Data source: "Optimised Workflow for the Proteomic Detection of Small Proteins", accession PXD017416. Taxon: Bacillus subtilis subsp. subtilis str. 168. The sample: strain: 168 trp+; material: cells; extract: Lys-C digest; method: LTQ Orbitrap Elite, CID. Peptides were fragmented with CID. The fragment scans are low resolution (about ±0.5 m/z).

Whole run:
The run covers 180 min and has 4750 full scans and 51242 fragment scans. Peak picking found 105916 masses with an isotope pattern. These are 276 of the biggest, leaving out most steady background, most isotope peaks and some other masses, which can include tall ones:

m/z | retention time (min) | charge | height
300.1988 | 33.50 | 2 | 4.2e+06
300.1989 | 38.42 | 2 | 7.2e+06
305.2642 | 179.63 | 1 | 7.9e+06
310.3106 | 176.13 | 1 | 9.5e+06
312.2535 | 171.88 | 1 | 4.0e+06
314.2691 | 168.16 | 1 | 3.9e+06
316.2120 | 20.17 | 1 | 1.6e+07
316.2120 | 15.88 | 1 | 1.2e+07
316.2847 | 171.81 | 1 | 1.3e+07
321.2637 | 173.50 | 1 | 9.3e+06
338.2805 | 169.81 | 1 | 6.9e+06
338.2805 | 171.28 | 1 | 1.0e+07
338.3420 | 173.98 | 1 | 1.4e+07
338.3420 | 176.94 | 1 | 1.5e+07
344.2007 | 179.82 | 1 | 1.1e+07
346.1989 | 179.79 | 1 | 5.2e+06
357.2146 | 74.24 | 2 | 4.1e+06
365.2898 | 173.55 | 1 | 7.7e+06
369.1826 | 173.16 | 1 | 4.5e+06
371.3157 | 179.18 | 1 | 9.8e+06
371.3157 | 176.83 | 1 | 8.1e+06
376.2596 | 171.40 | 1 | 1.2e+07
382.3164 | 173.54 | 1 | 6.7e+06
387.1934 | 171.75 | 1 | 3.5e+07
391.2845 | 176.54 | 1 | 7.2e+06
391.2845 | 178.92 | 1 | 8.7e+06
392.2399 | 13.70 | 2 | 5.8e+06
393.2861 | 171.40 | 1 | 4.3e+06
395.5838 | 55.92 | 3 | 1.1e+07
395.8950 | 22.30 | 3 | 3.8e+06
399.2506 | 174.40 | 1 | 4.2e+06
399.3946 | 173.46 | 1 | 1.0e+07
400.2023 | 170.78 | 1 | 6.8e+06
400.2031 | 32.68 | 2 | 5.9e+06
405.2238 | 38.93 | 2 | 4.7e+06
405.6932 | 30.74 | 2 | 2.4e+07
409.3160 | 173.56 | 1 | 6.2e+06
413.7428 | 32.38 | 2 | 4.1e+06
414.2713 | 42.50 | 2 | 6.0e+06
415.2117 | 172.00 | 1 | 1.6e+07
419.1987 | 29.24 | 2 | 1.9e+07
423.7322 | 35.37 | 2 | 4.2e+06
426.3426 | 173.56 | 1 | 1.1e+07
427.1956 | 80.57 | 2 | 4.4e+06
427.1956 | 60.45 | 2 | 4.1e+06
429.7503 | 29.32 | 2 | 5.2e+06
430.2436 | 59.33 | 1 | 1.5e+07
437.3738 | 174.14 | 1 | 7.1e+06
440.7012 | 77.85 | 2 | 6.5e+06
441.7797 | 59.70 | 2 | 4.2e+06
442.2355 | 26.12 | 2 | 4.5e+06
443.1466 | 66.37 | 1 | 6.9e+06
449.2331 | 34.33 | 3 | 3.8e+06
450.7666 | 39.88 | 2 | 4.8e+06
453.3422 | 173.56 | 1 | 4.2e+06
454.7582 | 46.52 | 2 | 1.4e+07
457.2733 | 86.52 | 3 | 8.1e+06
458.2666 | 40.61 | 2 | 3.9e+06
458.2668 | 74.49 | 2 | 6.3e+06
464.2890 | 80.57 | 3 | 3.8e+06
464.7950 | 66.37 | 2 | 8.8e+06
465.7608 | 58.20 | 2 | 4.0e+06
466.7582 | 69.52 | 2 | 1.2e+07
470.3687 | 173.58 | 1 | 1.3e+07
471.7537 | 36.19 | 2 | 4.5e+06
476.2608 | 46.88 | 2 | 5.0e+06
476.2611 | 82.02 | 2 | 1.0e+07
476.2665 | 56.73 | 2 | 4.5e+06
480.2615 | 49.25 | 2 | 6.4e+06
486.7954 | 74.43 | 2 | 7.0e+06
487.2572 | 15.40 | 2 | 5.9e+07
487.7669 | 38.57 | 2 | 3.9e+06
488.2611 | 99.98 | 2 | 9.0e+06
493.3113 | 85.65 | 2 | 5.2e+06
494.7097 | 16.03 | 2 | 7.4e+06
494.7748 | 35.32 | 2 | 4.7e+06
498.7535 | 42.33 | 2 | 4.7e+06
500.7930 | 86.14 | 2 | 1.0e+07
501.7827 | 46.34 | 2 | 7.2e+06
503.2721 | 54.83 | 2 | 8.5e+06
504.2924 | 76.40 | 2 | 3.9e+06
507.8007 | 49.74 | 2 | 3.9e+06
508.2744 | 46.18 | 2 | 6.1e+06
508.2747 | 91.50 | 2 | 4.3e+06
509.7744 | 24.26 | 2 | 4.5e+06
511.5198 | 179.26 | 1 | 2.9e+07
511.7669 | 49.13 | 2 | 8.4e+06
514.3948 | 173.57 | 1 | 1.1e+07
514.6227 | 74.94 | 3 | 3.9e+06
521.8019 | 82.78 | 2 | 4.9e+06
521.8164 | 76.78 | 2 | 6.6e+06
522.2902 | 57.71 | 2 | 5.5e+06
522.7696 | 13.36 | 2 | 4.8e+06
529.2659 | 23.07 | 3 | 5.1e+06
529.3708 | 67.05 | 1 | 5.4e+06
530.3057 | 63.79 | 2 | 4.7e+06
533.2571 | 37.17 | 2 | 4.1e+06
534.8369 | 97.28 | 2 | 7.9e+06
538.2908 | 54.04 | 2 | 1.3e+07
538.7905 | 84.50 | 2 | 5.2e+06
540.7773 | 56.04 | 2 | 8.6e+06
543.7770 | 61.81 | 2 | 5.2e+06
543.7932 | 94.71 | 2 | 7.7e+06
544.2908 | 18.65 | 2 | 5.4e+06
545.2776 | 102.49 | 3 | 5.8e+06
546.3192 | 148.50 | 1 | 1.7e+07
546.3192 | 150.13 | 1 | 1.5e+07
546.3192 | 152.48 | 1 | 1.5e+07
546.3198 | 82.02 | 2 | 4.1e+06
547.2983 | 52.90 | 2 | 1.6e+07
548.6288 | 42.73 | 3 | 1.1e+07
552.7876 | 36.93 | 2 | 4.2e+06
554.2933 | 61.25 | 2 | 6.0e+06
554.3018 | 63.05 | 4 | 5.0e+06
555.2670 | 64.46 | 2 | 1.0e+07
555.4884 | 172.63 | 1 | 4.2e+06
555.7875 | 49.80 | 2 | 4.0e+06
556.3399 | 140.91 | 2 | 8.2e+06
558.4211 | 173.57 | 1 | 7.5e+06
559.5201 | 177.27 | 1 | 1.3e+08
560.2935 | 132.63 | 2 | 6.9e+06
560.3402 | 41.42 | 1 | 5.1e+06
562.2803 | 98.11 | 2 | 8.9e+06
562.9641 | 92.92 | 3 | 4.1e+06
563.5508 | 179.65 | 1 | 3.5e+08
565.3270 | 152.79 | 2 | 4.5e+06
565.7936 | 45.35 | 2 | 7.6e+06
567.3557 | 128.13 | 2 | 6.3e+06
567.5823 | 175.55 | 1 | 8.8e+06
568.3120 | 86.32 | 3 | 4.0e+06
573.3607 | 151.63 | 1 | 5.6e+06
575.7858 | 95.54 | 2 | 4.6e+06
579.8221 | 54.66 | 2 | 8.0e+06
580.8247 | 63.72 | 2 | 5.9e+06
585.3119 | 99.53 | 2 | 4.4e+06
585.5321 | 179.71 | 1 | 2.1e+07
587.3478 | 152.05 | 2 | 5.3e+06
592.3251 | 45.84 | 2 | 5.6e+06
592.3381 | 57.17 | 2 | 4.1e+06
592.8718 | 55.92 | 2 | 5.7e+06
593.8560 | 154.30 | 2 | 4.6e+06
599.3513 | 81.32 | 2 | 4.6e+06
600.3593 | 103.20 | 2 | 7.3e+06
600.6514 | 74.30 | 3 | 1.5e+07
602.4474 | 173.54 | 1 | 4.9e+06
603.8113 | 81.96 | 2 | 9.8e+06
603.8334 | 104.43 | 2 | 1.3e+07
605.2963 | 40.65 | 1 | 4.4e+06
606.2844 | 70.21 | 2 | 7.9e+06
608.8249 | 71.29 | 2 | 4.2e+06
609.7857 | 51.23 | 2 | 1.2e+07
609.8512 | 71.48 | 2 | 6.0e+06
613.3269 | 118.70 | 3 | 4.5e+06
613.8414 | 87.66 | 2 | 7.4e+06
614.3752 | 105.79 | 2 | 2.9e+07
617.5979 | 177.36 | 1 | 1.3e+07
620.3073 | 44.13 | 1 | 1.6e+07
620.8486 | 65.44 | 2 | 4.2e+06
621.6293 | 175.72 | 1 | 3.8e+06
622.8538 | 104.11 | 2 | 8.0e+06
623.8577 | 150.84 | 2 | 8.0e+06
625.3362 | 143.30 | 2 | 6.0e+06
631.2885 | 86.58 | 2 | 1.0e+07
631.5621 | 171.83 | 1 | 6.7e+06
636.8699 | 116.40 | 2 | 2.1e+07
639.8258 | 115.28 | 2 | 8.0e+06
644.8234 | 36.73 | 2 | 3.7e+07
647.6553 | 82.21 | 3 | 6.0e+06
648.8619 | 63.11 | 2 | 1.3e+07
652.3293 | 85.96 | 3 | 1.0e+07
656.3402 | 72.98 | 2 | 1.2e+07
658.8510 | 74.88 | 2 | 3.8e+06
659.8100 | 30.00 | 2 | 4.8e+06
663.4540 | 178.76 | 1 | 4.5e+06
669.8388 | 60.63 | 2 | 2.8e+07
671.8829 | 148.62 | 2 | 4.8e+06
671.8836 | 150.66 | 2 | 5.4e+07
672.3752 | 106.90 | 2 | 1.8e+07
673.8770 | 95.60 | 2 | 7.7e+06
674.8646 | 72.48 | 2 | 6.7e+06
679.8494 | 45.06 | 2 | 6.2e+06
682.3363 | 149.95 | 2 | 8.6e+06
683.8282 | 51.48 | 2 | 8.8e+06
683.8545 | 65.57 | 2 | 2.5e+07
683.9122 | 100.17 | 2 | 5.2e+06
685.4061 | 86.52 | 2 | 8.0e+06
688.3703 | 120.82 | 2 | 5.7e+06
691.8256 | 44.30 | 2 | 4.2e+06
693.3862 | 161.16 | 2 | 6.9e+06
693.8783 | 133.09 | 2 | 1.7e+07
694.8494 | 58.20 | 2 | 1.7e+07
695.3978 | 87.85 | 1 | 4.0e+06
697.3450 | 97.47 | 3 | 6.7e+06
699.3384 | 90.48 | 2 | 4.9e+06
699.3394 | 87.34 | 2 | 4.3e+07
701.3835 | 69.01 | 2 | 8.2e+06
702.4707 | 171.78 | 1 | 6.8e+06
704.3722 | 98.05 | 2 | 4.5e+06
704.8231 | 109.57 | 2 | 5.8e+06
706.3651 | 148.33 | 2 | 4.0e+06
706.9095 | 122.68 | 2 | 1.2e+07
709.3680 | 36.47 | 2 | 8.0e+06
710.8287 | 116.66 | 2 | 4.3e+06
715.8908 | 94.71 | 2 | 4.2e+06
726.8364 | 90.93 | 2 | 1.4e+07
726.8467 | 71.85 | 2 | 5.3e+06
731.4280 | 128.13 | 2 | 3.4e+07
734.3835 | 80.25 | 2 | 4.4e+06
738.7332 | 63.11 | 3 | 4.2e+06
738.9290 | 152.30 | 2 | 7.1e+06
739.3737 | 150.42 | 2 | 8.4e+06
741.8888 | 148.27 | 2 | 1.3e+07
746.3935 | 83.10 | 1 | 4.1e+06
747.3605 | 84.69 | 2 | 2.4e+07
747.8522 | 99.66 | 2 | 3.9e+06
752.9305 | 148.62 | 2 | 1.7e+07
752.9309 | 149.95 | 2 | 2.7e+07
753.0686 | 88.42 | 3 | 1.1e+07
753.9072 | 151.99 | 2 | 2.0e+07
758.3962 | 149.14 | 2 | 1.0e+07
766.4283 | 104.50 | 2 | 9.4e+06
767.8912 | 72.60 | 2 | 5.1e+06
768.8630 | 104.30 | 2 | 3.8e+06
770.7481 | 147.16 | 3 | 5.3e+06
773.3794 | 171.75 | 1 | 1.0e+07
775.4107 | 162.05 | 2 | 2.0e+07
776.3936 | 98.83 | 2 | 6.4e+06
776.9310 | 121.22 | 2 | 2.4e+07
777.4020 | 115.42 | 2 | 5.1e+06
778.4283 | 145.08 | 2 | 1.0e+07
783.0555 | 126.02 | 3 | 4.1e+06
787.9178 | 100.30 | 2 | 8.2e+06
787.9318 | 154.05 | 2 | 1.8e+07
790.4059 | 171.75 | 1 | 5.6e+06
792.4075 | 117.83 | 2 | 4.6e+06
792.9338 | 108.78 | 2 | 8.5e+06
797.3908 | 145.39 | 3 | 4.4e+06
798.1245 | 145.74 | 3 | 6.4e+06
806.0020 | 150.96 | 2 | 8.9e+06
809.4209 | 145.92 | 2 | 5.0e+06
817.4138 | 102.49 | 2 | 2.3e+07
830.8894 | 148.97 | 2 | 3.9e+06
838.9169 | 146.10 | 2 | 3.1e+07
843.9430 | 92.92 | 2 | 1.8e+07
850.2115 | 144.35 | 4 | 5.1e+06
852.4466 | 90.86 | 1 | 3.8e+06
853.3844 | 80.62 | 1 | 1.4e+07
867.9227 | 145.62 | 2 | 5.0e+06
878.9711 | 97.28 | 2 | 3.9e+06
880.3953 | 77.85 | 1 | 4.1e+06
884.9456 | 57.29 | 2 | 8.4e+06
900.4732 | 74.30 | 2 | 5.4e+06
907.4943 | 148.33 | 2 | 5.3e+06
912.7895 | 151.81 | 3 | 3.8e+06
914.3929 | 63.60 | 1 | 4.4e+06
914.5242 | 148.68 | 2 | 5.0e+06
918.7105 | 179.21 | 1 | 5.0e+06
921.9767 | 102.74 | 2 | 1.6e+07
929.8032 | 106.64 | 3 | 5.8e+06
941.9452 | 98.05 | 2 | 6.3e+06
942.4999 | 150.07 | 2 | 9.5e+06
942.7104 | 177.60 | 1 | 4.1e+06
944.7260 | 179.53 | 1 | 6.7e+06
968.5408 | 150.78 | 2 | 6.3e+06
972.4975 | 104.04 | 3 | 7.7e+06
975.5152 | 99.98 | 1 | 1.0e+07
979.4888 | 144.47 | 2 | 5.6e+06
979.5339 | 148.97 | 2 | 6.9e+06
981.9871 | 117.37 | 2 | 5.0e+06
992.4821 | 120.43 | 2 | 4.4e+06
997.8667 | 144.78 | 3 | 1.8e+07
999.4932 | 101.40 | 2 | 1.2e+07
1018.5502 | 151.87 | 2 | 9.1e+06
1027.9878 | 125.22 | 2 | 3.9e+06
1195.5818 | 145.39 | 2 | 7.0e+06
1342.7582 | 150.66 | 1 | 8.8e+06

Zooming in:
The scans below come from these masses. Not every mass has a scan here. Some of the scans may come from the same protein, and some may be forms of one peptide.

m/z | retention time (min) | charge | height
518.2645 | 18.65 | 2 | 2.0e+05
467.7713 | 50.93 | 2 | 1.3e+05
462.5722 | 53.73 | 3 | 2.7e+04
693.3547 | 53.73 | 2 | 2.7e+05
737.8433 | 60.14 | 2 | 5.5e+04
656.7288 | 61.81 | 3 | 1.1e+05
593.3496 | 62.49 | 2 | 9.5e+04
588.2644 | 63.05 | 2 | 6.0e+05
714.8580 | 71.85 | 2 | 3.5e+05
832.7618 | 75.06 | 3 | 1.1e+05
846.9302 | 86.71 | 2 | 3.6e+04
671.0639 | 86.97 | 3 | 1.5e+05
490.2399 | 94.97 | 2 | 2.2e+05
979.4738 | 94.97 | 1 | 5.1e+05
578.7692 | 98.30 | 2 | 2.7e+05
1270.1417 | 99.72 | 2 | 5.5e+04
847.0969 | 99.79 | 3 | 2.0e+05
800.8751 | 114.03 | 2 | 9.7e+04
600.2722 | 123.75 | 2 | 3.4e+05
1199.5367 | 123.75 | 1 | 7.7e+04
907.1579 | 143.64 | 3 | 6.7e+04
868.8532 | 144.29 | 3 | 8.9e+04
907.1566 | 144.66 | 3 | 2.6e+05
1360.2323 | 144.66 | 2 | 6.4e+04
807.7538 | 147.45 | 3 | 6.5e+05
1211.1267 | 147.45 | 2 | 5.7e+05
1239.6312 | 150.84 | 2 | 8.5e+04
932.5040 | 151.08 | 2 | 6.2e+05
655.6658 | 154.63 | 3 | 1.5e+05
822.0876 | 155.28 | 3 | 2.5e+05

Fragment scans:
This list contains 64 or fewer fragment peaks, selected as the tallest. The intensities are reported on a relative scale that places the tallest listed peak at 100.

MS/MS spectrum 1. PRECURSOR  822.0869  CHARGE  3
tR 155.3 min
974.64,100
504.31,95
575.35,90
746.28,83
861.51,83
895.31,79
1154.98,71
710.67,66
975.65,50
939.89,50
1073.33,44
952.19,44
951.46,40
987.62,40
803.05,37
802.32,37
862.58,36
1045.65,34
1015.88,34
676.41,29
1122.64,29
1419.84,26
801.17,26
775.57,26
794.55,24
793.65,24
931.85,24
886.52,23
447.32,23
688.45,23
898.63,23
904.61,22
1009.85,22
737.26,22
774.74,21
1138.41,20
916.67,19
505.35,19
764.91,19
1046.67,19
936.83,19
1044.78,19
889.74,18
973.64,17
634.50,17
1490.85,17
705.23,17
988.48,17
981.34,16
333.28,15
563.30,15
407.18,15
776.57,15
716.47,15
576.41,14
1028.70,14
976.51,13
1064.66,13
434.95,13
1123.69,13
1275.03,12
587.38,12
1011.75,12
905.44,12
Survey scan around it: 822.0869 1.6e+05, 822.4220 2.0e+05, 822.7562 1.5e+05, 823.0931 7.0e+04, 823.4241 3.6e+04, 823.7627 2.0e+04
Explained peaks:
333.28 → y2+
447.32 → y3+
504.31 → y4+
575.35 → y5+
688.45 → y6+
775.57 → y7+
904.61 → y8+
1122.64 → y10+
1419.84 → y13+
710.67 → y13++
1490.85 → y14+
746.28 → y14++
802.32 → y15++
895.31 → y17++
951.46 → y18++
1015.88 → y19++
1073.33 → y20++
1154.98 → y21++
563.30 → b4+
676.41 → b5+
861.51 → b7+
974.64 → b8+
1045.65 → b9+
981.34 → b18++
1009.85 → b19++
793.65 → y15-H2O++
1028.70 → b9-NH3+
505.35 → y4+ isotope
576.41 → y5+ isotope
776.57 → y7+ isotope
862.58 → b7+ isotope
905.44 → y8+ isotope
1046.67 → b9+ isotope
1123.69 → y10+ isotope
Candidates, best first:
1. [Carbamyl]-IYDQLNAIAPTVFAESLAGNWK | leaning, 80%
2. something unlisted | doubtful, 20%

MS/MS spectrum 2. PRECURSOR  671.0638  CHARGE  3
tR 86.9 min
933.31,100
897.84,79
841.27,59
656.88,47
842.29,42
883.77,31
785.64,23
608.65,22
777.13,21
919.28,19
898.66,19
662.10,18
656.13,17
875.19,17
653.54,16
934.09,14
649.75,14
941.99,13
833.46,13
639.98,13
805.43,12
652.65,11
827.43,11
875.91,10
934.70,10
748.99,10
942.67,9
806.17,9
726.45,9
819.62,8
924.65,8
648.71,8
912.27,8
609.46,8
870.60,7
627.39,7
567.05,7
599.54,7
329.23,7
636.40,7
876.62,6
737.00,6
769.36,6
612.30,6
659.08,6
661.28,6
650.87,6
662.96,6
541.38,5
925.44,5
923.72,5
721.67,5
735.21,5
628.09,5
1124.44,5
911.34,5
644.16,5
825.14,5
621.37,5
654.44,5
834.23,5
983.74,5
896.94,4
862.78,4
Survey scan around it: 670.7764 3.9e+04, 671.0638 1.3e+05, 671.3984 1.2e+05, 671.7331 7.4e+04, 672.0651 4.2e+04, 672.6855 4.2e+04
Explained peaks:
649.75 → y13++
735.21 → y16++
785.64 → y17++
329.23 → b3+
870.60 → b9+
627.39 → b13++
748.99 → b16++
805.43 → b17++
841.27 → b18++
897.84 → b19++
933.31 → b20++
Candidates, best first:
1. [Carbamyl]-TALITGGGRGIGRATALALAK | fairly confident, 85%
2. something unlisted | doubtful, 15%

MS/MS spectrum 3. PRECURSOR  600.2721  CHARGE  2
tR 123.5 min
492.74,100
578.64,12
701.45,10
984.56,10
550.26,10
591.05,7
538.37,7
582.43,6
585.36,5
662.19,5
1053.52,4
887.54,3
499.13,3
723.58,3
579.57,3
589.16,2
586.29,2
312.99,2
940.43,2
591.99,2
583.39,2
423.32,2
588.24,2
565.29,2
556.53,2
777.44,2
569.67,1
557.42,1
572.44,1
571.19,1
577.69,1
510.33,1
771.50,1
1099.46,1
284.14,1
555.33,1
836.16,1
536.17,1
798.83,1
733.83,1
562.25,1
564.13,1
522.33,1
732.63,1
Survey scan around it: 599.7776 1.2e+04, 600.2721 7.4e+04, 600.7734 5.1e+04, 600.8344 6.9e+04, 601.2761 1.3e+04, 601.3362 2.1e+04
Explained peaks:
538.37 → y4+
701.45 → y5+
887.54 → y6+
984.56 → y7+
492.74 → y7++
550.26 → y8++
499.13 → b4+
662.19 → b5+
940.43 → b7+
1053.52 → b8+
Candidates, best first:
1. [Carbamyl]-GDPWYDYLK | fairly confident, 90%

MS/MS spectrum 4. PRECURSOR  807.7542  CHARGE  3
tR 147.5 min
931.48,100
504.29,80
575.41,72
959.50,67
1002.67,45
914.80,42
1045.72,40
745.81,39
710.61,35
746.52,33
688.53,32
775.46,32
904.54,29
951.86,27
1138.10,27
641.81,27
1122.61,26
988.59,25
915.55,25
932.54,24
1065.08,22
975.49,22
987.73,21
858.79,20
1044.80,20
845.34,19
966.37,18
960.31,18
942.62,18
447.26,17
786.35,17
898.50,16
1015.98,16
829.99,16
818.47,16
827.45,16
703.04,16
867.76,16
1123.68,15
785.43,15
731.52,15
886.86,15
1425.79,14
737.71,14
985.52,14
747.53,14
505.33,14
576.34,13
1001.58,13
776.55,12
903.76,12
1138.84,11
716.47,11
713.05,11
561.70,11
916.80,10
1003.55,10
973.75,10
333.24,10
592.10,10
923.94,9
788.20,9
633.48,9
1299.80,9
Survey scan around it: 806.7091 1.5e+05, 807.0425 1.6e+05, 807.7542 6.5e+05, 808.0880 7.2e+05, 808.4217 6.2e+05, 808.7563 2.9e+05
Explained peaks:
333.24 → y2+
447.26 → y3+
504.29 → y4+
575.41 → y5+
688.53 → y6+
775.46 → y7+
904.54 → y8+
975.49 → y9+
1122.61 → y10+
710.61 → y13++
745.81 → y14++
951.86 → y18++
633.48 → b5+
818.47 → b7+
931.48 → b8+
1002.67 → b9+
1299.80 → b12+
867.76 → b16++
923.94 → b17++
959.50 → b18++
1138.10 → b21++
985.52 → b9-NH3+
592.10 → b11-H2O++
505.33 → y4+ isotope
576.34 → y5+ isotope
776.55 → y7+ isotope
932.54 → b8+ isotope
1003.55 → b9+ isotope
1123.68 → y10+ isotope
Candidates, best first:
1. IYDQLNAIAPTVFAESLAGNWK | confident, 99%

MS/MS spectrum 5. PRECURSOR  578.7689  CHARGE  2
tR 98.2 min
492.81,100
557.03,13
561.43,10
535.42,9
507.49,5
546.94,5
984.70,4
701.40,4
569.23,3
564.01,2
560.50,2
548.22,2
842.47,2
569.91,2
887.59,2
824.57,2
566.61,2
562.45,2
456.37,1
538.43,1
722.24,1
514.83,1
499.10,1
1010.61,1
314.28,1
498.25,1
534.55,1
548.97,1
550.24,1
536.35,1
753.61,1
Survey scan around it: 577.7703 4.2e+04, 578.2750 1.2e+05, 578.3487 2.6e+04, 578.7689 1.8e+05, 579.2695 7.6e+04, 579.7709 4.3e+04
Compared with scan 3, this peptide measures about 43.01 Da lighter. Shared peaks include that scan's y5+, y6+, y7+ and y7++. Shifted by that mass: that scan's b4+ to 456.37, b8+ to 1010.61.
Explained peaks:
701.40 → y5+
887.59 → y6+
984.70 → y7+
492.81 → y7++
456.37 → b4+
1010.61 → b8+
569.91 → p-H2O++
Candidates, best first:
1. GDPWYDYLK | confident, 99%

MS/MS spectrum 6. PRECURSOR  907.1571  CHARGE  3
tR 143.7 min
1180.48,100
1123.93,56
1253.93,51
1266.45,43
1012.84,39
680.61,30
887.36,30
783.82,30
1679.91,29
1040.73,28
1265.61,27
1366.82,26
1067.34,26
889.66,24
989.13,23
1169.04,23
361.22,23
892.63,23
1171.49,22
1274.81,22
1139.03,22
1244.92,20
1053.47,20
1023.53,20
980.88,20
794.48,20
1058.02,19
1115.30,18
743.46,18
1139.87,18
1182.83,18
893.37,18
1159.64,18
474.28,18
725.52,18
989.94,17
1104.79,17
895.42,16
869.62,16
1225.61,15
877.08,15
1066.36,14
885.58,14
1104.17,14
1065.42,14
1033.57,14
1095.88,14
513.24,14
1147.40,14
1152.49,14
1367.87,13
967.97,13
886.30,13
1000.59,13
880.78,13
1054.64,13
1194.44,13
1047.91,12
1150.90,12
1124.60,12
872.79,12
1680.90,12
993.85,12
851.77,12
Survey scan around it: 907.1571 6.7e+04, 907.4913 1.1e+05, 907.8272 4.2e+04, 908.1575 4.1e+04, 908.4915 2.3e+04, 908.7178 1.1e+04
Explained peaks: no ion series assigned
Candidates, best first: none found

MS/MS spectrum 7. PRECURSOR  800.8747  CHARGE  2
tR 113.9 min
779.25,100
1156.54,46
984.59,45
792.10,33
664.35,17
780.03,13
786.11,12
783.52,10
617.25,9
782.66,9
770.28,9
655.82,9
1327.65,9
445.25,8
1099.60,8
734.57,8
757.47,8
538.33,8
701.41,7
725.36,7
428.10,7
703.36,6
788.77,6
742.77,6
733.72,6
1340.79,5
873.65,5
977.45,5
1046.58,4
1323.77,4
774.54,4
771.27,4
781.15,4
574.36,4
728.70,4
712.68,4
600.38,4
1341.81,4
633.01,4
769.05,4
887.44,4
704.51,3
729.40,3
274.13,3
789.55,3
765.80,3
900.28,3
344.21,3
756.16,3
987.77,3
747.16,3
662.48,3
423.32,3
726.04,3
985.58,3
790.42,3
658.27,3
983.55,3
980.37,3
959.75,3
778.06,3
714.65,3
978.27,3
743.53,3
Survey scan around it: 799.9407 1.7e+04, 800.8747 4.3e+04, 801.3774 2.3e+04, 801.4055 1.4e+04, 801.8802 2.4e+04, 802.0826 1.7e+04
Relative to scan 3, this peptide measures about 401.21 Da heavier. Recurring here: scan 3's y4+, y5+, y6+ and y7+.
Explained peaks:
423.32 → y3+
538.33 → y4+
701.41 → y5+
887.44 → y6+
984.59 → y7+
1099.60 → y8+
1156.54 → y9+
1327.65 → y10+
664.35 → y10++
757.47 → y11++
274.13 → b2+
445.25 → b3+
617.25 → b5+
600.38 → b5-NH3+
792.10 → p-H2O++
985.58 → y7+ isotope
Candidates, best first:
1. SWK[Carbamyl]GDPWYDYLK | fairly confident, 90%

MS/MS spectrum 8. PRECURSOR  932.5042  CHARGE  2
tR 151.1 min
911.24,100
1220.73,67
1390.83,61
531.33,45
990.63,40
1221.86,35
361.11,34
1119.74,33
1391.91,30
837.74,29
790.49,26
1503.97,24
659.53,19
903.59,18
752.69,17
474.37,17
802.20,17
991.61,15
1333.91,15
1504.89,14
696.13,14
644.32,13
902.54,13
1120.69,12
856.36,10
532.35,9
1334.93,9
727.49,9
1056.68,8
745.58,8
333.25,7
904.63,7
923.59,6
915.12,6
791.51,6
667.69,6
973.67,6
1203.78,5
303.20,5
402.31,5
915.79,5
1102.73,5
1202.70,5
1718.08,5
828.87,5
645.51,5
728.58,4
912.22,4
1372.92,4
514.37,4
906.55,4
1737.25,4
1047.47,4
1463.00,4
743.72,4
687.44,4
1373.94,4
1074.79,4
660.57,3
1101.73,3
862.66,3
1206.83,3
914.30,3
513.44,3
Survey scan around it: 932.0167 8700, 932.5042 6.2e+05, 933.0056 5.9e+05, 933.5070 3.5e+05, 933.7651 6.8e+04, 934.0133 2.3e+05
Explained peaks:
303.20 → y2+
402.31 → y3+
659.53 → y5+
790.49 → y6+
903.59 → y7+
990.63 → y8+
1119.74 → y9+
1220.73 → y10+
667.69 → y11++
1390.83 → y12+
696.13 → y12++
1503.97 → y13+
752.69 → y13++
802.20 → y14++
837.74 → y15++
361.11 → b3+
474.37 → b4+
644.32 → b6+
745.58 → b7+
1074.79 → b10+
1463.00 → b13+
1718.08 → b15+
973.67 → y8-NH3+
1101.73 → y9-H2O+
1102.73 → y9-NH3+
1202.70 → y10-H2O+
1203.78 → y10-NH3+
1372.92 → y12-H2O+
727.49 → b7-H2O+
856.36 → b8-H2O+
1056.68 → b10-H2O+
333.25 → a3+
531.33 → y4+ or b5+
1333.91 → y11+ or b12+
923.59 → p-H2O++
645.51 → b6+ isotope
660.57 → y5+ isotope
728.58 → b7-H2O+ isotope
791.51 → y6+ isotope
904.63 → y7+ isotope
991.61 → y8+ isotope
1120.69 → y9+ isotope
1221.86 → y10+ isotope
1391.91 → y12+ isotope
1504.89 → y13+ isotope
Candidates, best first:
1. [Carbamyl]-FAVLGLTESLMQEVRK | fairly confident, 85%
2. something unlisted | doubtful, 15%

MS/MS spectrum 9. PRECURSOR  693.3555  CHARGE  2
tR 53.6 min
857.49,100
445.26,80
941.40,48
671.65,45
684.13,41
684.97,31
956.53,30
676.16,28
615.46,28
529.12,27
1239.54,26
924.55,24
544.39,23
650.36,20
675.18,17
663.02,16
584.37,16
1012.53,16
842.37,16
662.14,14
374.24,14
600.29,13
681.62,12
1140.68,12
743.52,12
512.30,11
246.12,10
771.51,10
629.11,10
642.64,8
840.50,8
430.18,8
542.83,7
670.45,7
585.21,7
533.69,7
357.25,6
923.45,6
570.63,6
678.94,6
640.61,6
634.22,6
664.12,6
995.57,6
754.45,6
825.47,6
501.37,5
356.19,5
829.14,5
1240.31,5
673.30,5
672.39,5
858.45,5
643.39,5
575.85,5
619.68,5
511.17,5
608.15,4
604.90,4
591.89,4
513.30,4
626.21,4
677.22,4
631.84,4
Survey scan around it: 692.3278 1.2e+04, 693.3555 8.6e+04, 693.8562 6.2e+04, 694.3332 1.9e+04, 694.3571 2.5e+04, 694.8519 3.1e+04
Explained peaks:
246.12 → y2+
374.24 → y3+
445.26 → y4+
544.39 → y5+
615.46 → y6+
743.52 → y7+
857.49 → y8+
956.53 → y9+
542.83 → y10++
600.29 → y11++
430.18 → b4+
529.12 → b5+
842.37 → b8+
941.40 → b9+
1012.53 → b10+
1140.68 → b11+
1239.54 → b12+
356.19 → y3-H2O+
357.25 → y3-NH3+
840.50 → y8-NH3+
511.17 → b5-H2O+
512.30 → b5-NH3+
626.21 → b6-NH3+
754.45 → b7-NH3+
825.47 → b8-NH3+
923.45 → b9-H2O+
995.57 → b10-NH3+
501.37 → a5+
684.13 → p-H2O++
513.30 → b5-NH3+ isotope
858.45 → y8+ isotope
Candidates, best first:
1. DADQVNQAVAQVK | confident, 99%

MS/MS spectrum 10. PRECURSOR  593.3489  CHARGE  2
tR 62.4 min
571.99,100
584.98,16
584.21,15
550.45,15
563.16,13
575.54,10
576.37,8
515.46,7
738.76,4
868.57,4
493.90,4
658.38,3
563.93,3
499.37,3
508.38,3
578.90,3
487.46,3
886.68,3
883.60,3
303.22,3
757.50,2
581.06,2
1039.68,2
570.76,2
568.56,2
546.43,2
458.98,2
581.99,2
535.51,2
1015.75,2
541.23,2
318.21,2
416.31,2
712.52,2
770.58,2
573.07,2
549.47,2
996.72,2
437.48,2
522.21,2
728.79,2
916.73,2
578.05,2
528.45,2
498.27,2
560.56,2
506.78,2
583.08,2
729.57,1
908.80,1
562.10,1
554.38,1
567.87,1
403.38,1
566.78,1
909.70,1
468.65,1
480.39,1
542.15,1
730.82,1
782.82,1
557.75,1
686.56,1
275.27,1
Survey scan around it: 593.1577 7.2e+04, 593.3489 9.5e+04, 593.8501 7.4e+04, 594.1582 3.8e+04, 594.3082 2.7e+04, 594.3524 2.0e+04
Explained peaks:
303.22 → y3+
487.46 → y5+
658.38 → y6+
757.50 → y7+
886.68 → y8+
1015.75 → y9+
508.38 → y9++
883.60 → b8+
1039.68 → b10+
868.57 → y8-H2O+
584.21 → p-H2O++
Candidates, best first:
1. VAEEVK[Carbamyl]ALGVK | fairly confident, 90%

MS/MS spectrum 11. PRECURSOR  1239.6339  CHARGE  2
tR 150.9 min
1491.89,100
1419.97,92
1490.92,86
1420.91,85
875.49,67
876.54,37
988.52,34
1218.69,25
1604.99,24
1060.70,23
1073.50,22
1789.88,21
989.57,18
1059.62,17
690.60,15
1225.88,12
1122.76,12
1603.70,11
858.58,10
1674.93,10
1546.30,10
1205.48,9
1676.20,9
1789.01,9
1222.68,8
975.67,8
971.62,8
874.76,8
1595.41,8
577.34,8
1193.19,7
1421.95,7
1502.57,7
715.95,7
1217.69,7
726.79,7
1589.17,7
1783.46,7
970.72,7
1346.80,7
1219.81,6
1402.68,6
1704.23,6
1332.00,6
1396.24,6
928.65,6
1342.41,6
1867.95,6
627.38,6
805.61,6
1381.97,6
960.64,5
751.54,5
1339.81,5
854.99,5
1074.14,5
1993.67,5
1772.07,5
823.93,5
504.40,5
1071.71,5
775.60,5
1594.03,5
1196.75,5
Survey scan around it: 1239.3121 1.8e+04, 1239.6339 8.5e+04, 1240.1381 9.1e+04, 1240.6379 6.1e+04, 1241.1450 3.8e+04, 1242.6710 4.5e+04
Compared with scan 4, this peptide measures about 57.01 Da heavier. Shared peaks include that scan's y4+, y7+, y9+ and y10+. Moved by the same mass: that scan's b5+ to 690.60, b7+ to 875.49, b8+ to 988.52, b9+ to 1059.62.
Explained peaks:
504.40 → y4+
775.60 → y7+
975.67 → y9+
1122.76 → y10+
1419.97 → y13+
1490.92 → y14+
1603.70 → y15+
1674.93 → y16+
1789.01 → y17+
1073.50 → y20++
577.34 → b4+
690.60 → b5+
875.49 → b7+
988.52 → b8+
1059.62 → b9+
1402.68 → y13-NH3+
1772.07 → y17-NH3+
858.58 → b7-NH3+
970.72 → b8-H2O+
971.62 → b8-NH3+
1339.81 → b12-NH3+
960.64 → a8+
876.54 → b7+ isotope
989.57 → b8+ isotope
1420.91 → y13+ isotope
Candidates, best first:
1. [Carbamidomethyl]-IYDQLNAIAPTVFAESLAGNWK | leaning, 70%
2. something unlisted | doubtful, 30%

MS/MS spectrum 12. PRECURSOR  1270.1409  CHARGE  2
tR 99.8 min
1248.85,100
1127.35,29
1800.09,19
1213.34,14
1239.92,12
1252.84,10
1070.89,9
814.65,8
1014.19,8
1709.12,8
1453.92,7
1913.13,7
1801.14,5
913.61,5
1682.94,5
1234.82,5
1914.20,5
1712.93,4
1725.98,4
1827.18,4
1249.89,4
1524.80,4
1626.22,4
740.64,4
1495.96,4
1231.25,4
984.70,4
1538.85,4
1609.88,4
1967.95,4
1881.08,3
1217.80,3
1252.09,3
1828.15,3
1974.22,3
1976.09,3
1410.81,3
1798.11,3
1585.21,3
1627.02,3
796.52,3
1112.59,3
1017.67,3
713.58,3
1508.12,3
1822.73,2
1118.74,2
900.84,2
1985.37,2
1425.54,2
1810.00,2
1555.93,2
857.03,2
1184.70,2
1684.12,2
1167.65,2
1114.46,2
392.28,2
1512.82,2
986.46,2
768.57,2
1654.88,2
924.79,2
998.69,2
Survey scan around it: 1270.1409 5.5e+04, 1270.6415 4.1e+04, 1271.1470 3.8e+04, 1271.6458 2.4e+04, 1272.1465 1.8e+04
Explained peaks:
392.28 → y4+
713.58 → y7+
814.65 → y8+
913.61 → y9+
984.70 → y10+
1112.59 → y12+
1453.92 → y15+
1712.93 → y18+
1800.09 → y19+
900.84 → y19++
1913.13 → y20+
1014.19 → y21++
1070.89 → y22++
1127.35 → y23++
1213.34 → y25++
740.64 → b7+
1555.93 → b16+
1725.98 → b18+
1827.18 → b19+
1985.37 → b21+
796.52 → y8-H2O+
998.69 → b10-NH3+
1410.81 → b14-NH3+
1538.85 → b16-NH3+
1609.88 → b17-NH3+
1709.12 → b18-NH3+
1810.00 → b19-NH3+
1801.14 → y19+ isotope
1828.15 → b19+ isotope
Candidates, best first:
1. [Carbamyl]-AGDIINISSTAGQRGAAVTSAYSASK | fairly confident, 85%
2. something unlisted | doubtful, 15%

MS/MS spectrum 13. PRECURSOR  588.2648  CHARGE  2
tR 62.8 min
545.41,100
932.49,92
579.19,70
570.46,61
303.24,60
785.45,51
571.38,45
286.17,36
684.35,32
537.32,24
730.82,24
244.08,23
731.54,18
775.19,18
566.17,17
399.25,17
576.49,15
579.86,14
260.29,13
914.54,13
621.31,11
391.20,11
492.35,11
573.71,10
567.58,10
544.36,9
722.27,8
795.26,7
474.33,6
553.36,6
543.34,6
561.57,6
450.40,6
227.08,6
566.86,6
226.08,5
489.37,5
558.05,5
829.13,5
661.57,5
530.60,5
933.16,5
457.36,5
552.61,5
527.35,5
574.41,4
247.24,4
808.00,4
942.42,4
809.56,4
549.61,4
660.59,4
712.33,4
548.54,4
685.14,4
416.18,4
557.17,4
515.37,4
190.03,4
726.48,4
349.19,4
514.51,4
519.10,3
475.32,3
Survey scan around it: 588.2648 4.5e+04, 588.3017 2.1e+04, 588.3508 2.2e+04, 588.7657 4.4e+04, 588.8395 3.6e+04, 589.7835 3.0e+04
Explained peaks:
349.19 → y3+
450.40 → y4+
537.32 → y5+
684.35 → y6+
785.45 → y7+
932.49 → y8+
244.08 → b2+
391.20 → b3+
492.35 → b4+
726.48 → b6+
942.42 → b8+
260.29 → y5-H2O++
226.08 → b2-H2O+
227.08 → b2-NH3+
474.33 → b4-H2O+
621.31 → b5-H2O+
579.19 → p-H2O++
Candidates, best first:
1. DQFTFSTDSK | confident, 99%

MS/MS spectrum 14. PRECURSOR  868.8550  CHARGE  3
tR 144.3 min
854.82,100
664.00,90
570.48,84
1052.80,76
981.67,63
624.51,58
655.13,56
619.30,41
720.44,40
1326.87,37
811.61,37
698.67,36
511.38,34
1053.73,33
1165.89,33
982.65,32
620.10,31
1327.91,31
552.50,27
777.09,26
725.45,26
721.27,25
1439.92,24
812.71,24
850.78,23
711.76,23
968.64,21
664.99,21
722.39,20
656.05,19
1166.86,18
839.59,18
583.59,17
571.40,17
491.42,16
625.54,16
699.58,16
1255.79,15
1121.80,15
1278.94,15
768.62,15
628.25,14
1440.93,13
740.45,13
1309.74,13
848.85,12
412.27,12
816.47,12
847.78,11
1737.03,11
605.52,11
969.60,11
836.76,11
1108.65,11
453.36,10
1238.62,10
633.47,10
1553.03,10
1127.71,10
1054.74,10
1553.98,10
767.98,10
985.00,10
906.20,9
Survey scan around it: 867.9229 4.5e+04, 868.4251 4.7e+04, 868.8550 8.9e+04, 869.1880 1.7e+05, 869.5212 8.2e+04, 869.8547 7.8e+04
Explained peaks:
570.48 → y6+
698.67 → y7+
811.61 → y8+
981.67 → y10+
491.42 → y10++
1052.80 → y11+
1165.89 → y12+
583.59 → y12++
1278.94 → y13+
740.45 → y15++
412.27 → b3+
511.38 → b4+
624.51 → b5+
725.45 → b6+
839.59 → b7+
968.64 → b8+
1255.79 → b11+
1326.87 → b12+
664.00 → b12++
1439.92 → b13+
720.44 → b13++
1553.03 → b14+
777.09 → b14++
1737.03 → b16+
552.50 → y6-H2O+
1108.65 → b10-H2O+
1309.74 → b12-NH3+
711.76 → b20+++ or b13-H2O++
571.40 → y6+ isotope
625.54 → b5+ isotope
699.58 → y7+ isotope
969.60 → b8+ isotope
982.65 → y10+ isotope
1053.73 → y11+ isotope
1166.86 → y12+ isotope
1327.91 → b12+ isotope
1440.93 → b13+ isotope
1553.98 → b14+ isotope
Candidates, best first:
1. [Carbamyl]-RIVVLTNEGTEALLALGIKPVGAVK | fairly confident, 85%
2. something unlisted | doubtful, 15%

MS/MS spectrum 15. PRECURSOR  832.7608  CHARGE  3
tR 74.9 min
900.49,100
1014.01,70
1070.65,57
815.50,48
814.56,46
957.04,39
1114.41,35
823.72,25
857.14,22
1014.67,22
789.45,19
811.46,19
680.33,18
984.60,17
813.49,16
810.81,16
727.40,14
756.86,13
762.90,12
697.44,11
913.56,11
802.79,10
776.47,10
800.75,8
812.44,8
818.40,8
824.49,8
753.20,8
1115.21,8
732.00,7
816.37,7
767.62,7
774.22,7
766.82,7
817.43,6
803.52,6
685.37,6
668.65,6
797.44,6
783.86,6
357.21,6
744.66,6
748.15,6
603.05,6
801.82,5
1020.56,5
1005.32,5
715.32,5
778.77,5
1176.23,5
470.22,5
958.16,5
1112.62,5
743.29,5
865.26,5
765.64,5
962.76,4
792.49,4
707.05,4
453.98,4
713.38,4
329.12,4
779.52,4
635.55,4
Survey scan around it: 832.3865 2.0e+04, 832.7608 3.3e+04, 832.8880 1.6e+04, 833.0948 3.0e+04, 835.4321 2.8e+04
Against scan 12, this peptide measures about 43.01 Da lighter. Shared peaks include that scan's y7+, y8+, y9+, y10+, y12+, y19++, y21++ and y22++. Moved by the same mass: scan 12's b7+ to 697.44.
Explained peaks:
713.38 → y7+
814.56 → y8+
913.56 → y9+
984.60 → y10+
1112.62 → y12+
727.40 → y15++
762.90 → y16++
813.49 → y17++
857.14 → y18++
900.49 → y19++
957.04 → y20++
1014.01 → y21++
1070.65 → y22++
357.21 → b4+
470.22 → b5+
697.44 → b7+
756.86 → b16++
792.49 → b17++
797.44 → y8-NH3+
680.33 → b7-NH3+
Candidates, best first:
1. AGDIINISSTAGQRGAAVTSAYSASK | confident, 99%

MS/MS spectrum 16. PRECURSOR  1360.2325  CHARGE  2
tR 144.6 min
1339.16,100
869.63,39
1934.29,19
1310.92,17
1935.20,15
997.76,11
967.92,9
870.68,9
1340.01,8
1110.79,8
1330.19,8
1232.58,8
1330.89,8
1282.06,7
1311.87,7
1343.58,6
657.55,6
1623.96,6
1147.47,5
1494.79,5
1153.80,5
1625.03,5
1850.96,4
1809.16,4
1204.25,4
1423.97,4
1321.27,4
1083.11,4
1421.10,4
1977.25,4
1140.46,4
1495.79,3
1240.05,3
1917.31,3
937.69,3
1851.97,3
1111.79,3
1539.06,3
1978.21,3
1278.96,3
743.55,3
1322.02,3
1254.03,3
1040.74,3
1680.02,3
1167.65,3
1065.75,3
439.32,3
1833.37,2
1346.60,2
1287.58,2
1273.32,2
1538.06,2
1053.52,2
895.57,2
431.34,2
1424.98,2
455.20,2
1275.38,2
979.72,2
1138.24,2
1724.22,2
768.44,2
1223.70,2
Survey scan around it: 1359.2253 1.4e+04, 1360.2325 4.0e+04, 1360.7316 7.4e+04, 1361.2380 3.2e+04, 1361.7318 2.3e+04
Explained peaks:
431.34 → y4+
869.63 → y8+
997.76 → y9+
1110.79 → y10+
1310.92 → y12+
1423.97 → y13+
1623.96 → y15+
1934.29 → y18+
967.92 → y18++
1147.47 → y21++
1282.06 → y24++
1850.96 → b17+
1917.31 → y18-NH3+
768.44 → b7-H2O+
870.68 → y8+ isotope
1111.79 → y10+ isotope
1311.87 → y12+ isotope
1424.98 → y13+ isotope
1625.03 → y15+ isotope
1851.97 → b17+ isotope
1935.20 → y18+ isotope
Candidates, best first:
1. [Carbamyl]-NVGLETEPNVEAIAELKPDLIIGNK | fairly confident, 85%
2. something unlisted | doubtful, 15%

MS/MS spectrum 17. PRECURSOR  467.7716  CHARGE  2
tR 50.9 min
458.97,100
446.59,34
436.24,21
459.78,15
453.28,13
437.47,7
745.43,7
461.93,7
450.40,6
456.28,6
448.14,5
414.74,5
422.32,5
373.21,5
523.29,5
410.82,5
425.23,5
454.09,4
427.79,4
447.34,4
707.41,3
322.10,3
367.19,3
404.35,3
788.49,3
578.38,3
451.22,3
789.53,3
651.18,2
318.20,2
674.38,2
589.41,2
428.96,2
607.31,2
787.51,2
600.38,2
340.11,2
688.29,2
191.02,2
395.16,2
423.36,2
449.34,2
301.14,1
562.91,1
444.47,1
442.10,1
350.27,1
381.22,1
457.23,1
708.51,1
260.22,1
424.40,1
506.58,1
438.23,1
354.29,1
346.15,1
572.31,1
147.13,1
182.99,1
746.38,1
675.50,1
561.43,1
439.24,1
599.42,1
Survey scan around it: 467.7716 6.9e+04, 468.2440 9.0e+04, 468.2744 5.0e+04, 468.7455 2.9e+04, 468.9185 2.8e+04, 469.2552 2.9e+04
Explained peaks:
318.20 → y2+
578.38 → y4+
707.41 → y5+
745.43 → b6+
788.49 → y6-H2O+
453.28 → b4-NH3+
458.97 → p-H2O++
454.09 → b4-NH3+ isotope
708.51 → y5+ isotope
746.38 → b6+ isotope
Candidates, best first:
1. QVELFKK[Carbamyl] | tentative, 45%
2. QVELFK[Carbamyl]K | tentative, 45%
Positional isomers that this scan does not fully resolve.

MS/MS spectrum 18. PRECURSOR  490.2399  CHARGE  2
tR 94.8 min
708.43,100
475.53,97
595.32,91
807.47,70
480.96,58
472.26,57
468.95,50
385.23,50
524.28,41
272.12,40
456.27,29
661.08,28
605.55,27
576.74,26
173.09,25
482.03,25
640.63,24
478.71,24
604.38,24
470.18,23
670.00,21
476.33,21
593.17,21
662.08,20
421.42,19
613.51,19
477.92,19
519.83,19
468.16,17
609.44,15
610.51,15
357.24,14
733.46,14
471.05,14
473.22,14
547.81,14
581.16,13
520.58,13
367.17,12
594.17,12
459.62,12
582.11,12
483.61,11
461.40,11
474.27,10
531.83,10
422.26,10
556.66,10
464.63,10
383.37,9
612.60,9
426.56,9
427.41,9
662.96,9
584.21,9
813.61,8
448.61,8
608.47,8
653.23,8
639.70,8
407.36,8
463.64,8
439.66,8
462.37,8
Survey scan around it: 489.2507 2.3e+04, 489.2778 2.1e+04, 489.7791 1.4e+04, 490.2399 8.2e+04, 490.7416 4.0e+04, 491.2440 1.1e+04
Explained peaks:
524.28 → y4+
595.32 → y5+
708.43 → y6+
807.47 → y7+
173.09 → b1+
272.12 → b2+
385.23 → b3+
456.27 → b4+
367.17 → b3-H2O+
357.24 → a3+
480.96 → p-H2O++
Candidates, best first:
1. [Carbamyl]-EVIADFDK | fairly confident, 85%
2. something unlisted | doubtful, 15%

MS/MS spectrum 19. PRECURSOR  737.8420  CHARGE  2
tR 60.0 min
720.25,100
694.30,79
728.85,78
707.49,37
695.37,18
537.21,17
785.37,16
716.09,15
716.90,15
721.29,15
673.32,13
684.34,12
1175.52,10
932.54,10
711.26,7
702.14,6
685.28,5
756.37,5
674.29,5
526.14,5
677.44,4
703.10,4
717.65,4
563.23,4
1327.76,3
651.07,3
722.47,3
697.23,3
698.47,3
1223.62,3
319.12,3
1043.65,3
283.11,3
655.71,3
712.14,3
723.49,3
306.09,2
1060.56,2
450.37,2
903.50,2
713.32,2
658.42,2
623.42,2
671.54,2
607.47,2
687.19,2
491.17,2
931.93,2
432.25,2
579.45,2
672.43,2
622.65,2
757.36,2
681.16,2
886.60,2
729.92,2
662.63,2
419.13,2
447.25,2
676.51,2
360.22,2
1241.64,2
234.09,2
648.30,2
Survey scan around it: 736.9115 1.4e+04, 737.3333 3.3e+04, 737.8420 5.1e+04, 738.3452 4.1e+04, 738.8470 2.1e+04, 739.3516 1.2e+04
Explained peaks:
234.09 → y2+
537.21 → y5+
684.34 → y6+
785.37 → y7+
932.54 → y8+
1060.56 → y9+
1175.52 → y10+
1241.64 → b10+
432.25 → y4-H2O+
283.11 → b2-NH3+
526.14 → b4-NH3+
673.32 → b5-NH3+
1223.62 → b10-H2O+
728.85 → p-H2O++
674.29 → b5-NH3+ isotope
685.28 → y6+ isotope
Candidates, best first:
1. [Carbamyl]-QKDQFTFSTDSK | tentative, 45%
2. QK[Carbamyl]DQFTFSTDSK | tentative, 40%
3. something unlisted | doubtful, 15%
Positional isomers that this scan does not fully resolve.

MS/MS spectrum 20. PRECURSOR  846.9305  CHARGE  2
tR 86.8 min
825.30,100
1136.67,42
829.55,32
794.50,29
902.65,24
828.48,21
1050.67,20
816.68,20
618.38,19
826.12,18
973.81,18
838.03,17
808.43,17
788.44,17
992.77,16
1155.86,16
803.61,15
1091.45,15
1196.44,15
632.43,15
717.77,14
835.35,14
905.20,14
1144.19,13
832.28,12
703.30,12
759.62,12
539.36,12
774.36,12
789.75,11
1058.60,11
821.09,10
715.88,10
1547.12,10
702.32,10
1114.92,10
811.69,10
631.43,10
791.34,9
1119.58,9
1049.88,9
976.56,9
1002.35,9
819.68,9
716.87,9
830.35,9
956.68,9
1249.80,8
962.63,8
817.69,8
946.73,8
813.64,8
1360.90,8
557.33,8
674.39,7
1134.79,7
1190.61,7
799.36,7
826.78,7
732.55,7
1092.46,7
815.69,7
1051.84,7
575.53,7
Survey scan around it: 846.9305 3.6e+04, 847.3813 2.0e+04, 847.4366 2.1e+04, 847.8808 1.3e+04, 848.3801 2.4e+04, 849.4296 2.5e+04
Explained peaks:
618.38 → y5+
788.44 → y7+
902.65 → y8+
973.81 → y9+
1136.67 → y10+
1249.80 → y11+
732.55 → y13++
789.75 → y14++
557.33 → b5+
791.34 → b7+
976.56 → b9+
1360.90 → b12+
1119.58 → y10-NH3+
539.36 → b5-H2O+
702.32 → b6-H2O+
703.30 → b6-NH3+
1058.60 → b10-NH3+
838.03 → p-H2O++
Candidates, best first:
1. DNLTLYANAVNK[Carbamyl]ADK | leaning, 80%
2. DNLTLYANAVNKADK[Carbamyl] | doubtful, 5%
Positional isomers that this scan does not fully resolve.

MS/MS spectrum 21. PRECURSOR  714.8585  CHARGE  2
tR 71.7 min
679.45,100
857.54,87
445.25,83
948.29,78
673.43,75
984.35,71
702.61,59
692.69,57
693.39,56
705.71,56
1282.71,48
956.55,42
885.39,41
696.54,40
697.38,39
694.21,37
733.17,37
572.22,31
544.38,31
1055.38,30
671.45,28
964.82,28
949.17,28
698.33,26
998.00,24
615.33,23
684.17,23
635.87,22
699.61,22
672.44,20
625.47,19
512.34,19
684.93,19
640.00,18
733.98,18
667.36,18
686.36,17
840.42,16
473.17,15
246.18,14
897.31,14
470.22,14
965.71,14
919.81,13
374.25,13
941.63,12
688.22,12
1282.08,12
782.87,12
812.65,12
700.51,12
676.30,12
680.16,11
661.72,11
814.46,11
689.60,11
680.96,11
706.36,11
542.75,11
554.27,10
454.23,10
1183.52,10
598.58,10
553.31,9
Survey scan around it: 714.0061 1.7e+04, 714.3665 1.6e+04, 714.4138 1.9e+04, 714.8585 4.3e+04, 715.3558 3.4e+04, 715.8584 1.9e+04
Against scan 9, this peptide measures about 43.01 Da heavier. The peaks in common include that scan's y2+, y3+, y4+, y5+, y6+, y8+, y9+ and y10++. Shifted by that mass: scan 9's b4+ to 473.17, b5+ to 572.22, b8+ to 885.39, b9+ to 984.35, b10+ to 1055.38.
Explained peaks:
246.18 → y2+
374.25 → y3+
445.25 → y4+
544.38 → y5+
615.33 → y6+
857.54 → y8+
956.55 → y9+
542.75 → y10++
635.87 → y12++
473.17 → b4+
572.22 → b5+
686.36 → b6+
814.46 → b7+
885.39 → b8+
984.35 → b9+
1055.38 → b10+
1183.52 → b11+
1282.71 → b12+
840.42 → y8-NH3+
554.27 → b5-H2O+
705.71 → p-H2O++
Candidates, best first:
1. [Carbamyl]-DADQVNQAVAQVK | fairly confident, 85%
2. something unlisted | doubtful, 15%

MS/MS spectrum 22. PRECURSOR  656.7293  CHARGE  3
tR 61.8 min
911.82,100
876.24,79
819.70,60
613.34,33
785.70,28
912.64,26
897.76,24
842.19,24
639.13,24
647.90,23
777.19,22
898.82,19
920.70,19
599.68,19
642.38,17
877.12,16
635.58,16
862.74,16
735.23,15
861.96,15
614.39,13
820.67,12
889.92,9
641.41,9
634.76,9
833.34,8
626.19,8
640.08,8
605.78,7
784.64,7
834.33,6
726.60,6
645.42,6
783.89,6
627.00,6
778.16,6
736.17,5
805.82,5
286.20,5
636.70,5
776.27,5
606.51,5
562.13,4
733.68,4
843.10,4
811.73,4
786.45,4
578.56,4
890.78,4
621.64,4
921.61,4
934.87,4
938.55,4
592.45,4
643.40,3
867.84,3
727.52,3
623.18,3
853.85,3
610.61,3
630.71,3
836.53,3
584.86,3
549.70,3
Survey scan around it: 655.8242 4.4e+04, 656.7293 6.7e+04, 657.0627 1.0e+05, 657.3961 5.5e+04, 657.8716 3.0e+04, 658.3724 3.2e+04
Compared with scan 2, this peptide measures about 43.00 Da lighter. The peaks in common include scan 2's y16++ and y17++. Shifted by that mass, divided by the ion's charge: scan 2's b3+ to 286.20, b18++ to 819.70, b19++ to 876.24, b20++ to 911.82.
Explained peaks:
735.23 → y16++
785.70 → y17++
842.19 → y18++
599.68 → y19+++
286.20 → b3+
641.41 → b14++
819.70 → b18++
876.24 → b19++
911.82 → b20++
Candidates, best first:
1. TALITGGGRGIGRATALALAK | confident, 99%

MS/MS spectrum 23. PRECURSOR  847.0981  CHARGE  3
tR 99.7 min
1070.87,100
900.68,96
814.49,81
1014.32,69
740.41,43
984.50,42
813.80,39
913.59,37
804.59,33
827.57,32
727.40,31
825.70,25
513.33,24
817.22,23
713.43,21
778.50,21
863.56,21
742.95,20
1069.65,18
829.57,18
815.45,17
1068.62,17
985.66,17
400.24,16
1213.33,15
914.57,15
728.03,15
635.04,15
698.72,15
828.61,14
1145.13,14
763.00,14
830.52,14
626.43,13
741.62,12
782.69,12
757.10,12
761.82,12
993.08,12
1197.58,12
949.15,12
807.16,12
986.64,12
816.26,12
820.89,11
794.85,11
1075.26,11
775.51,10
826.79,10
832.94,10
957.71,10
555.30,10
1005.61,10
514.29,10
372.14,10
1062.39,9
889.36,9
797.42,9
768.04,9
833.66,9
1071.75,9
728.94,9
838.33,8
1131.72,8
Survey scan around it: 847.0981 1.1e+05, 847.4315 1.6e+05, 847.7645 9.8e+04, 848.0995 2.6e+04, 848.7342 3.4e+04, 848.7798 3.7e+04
Same neutral mass as scan 12, at another charge and at about the same time. Recurring here: scan 12's y7+, y8+, y9+, y10+, y19++, y21++, y22++ and y25++.
Explained peaks:
555.30 → y5+
626.43 → y6+
713.43 → y7+
814.49 → y8+
913.59 → y9+
984.50 → y10+
635.04 → y13++
727.40 → y15++
763.00 → y16++
900.68 → y19++
1014.32 → y21++
1070.87 → y22++
1213.33 → y25++
400.24 → b4+
513.33 → b5+
740.41 → b7+
827.57 → b8+
742.95 → b15++
778.50 → b16++
863.56 → b18++
957.71 → b20++
993.08 → b21++
797.42 → y8-NH3+
1068.62 → b11-H2O+
813.80 → y17++ or b17++
514.29 → b5+ isotope
815.45 → y8+ isotope
828.61 → b8+ isotope
985.66 → y10+ isotope
Candidates, best first:
1. [Carbamyl]-AGDIINISSTAGQRGAAVTSAYSASK | fairly confident, 85%
2. something unlisted | doubtful, 15%

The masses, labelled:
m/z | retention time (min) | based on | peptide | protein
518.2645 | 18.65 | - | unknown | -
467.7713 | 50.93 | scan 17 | QVELFKK[Carbamyl] (site uncertain) | yfiY
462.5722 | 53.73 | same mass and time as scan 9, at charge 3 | DADQVNQAVAQVK | yoxD
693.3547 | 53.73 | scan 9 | DADQVNQAVAQVK | yoxD
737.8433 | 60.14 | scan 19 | [Carbamyl]-QKDQFTFSTDSK (site uncertain) | yfiY
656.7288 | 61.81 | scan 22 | TALITGGGRGIGRATALALAK | yoxD
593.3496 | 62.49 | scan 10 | VAEEVK[Carbamyl]ALGVK | yoxD
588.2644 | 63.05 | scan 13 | DQFTFSTDSK | yfiY
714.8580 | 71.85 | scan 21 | [Carbamyl]-DADQVNQAVAQVK | yoxD
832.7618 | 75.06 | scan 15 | AGDIINISSTAGQRGAAVTSAYSASK | yoxD
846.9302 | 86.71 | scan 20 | DNLTLYANAVNK[Carbamyl]ADK (site uncertain) | yfiY
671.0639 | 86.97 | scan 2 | [Carbamyl]-TALITGGGRGIGRATALALAK | yoxD
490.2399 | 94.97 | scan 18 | [Carbamyl]-EVIADFDK | yfiY
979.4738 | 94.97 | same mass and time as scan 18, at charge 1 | [Carbamyl]-EVIADFDK | yfiY
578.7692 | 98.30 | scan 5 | GDPWYDYLK | yfiY
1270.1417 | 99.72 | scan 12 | [Carbamyl]-AGDIINISSTAGQRGAAVTSAYSASK | yoxD
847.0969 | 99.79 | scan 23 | [Carbamyl]-AGDIINISSTAGQRGAAVTSAYSASK | yoxD
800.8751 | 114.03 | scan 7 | SWK[Carbamyl]GDPWYDYLK | yfiY
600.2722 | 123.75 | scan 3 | [Carbamyl]-GDPWYDYLK | yfiY
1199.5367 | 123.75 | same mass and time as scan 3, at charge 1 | [Carbamyl]-GDPWYDYLK | yfiY
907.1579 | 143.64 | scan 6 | unknown | -
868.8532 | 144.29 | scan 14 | [Carbamyl]-RIVVLTNEGTEALLALGIKPVGAVK | yfiY
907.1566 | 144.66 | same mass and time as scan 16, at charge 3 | [Carbamyl]-NVGLETEPNVEAIAELKPDLIIGNK | yfiY
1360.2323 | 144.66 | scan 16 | [Carbamyl]-NVGLETEPNVEAIAELKPDLIIGNK | yfiY
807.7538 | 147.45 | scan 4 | IYDQLNAIAPTVFAESLAGNWK | yfiY
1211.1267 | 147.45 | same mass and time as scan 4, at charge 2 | IYDQLNAIAPTVFAESLAGNWK | yfiY
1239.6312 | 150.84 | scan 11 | [Carbamidomethyl]-IYDQLNAIAPTVFAESLAGNWK (uncertain) | yfiY, if the peptide is right
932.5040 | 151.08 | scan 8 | [Carbamyl]-FAVLGLTESLMQEVRK | yoxD
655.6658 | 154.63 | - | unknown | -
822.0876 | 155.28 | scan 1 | [Carbamyl]-IYDQLNAIAPTVFAESLAGNWK (uncertain) | yfiY, if the peptide is right

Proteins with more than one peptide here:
- Scans 2, 8, 9, 10, 12, 15, 21, 22 and 23: 5 peptides of Uncharacterized oxidoreductase YoxD (yoxD, P14802). These scans cover residues 8-28, 46-56, 66-78 and 134-175 of its 238 residues.
- Scans 3, 4, 5, 7, 13, 14, 16, 17, 18, 19 and 20: 10 peptides of Probable siderophore-binding lipoprotein YfiY (yfiY, O31567). These scans cover residues 56-92, 100-124, 130-166, 169-176 and 227-245 of its 325 residues. Scans 1 and 11 may belong here too.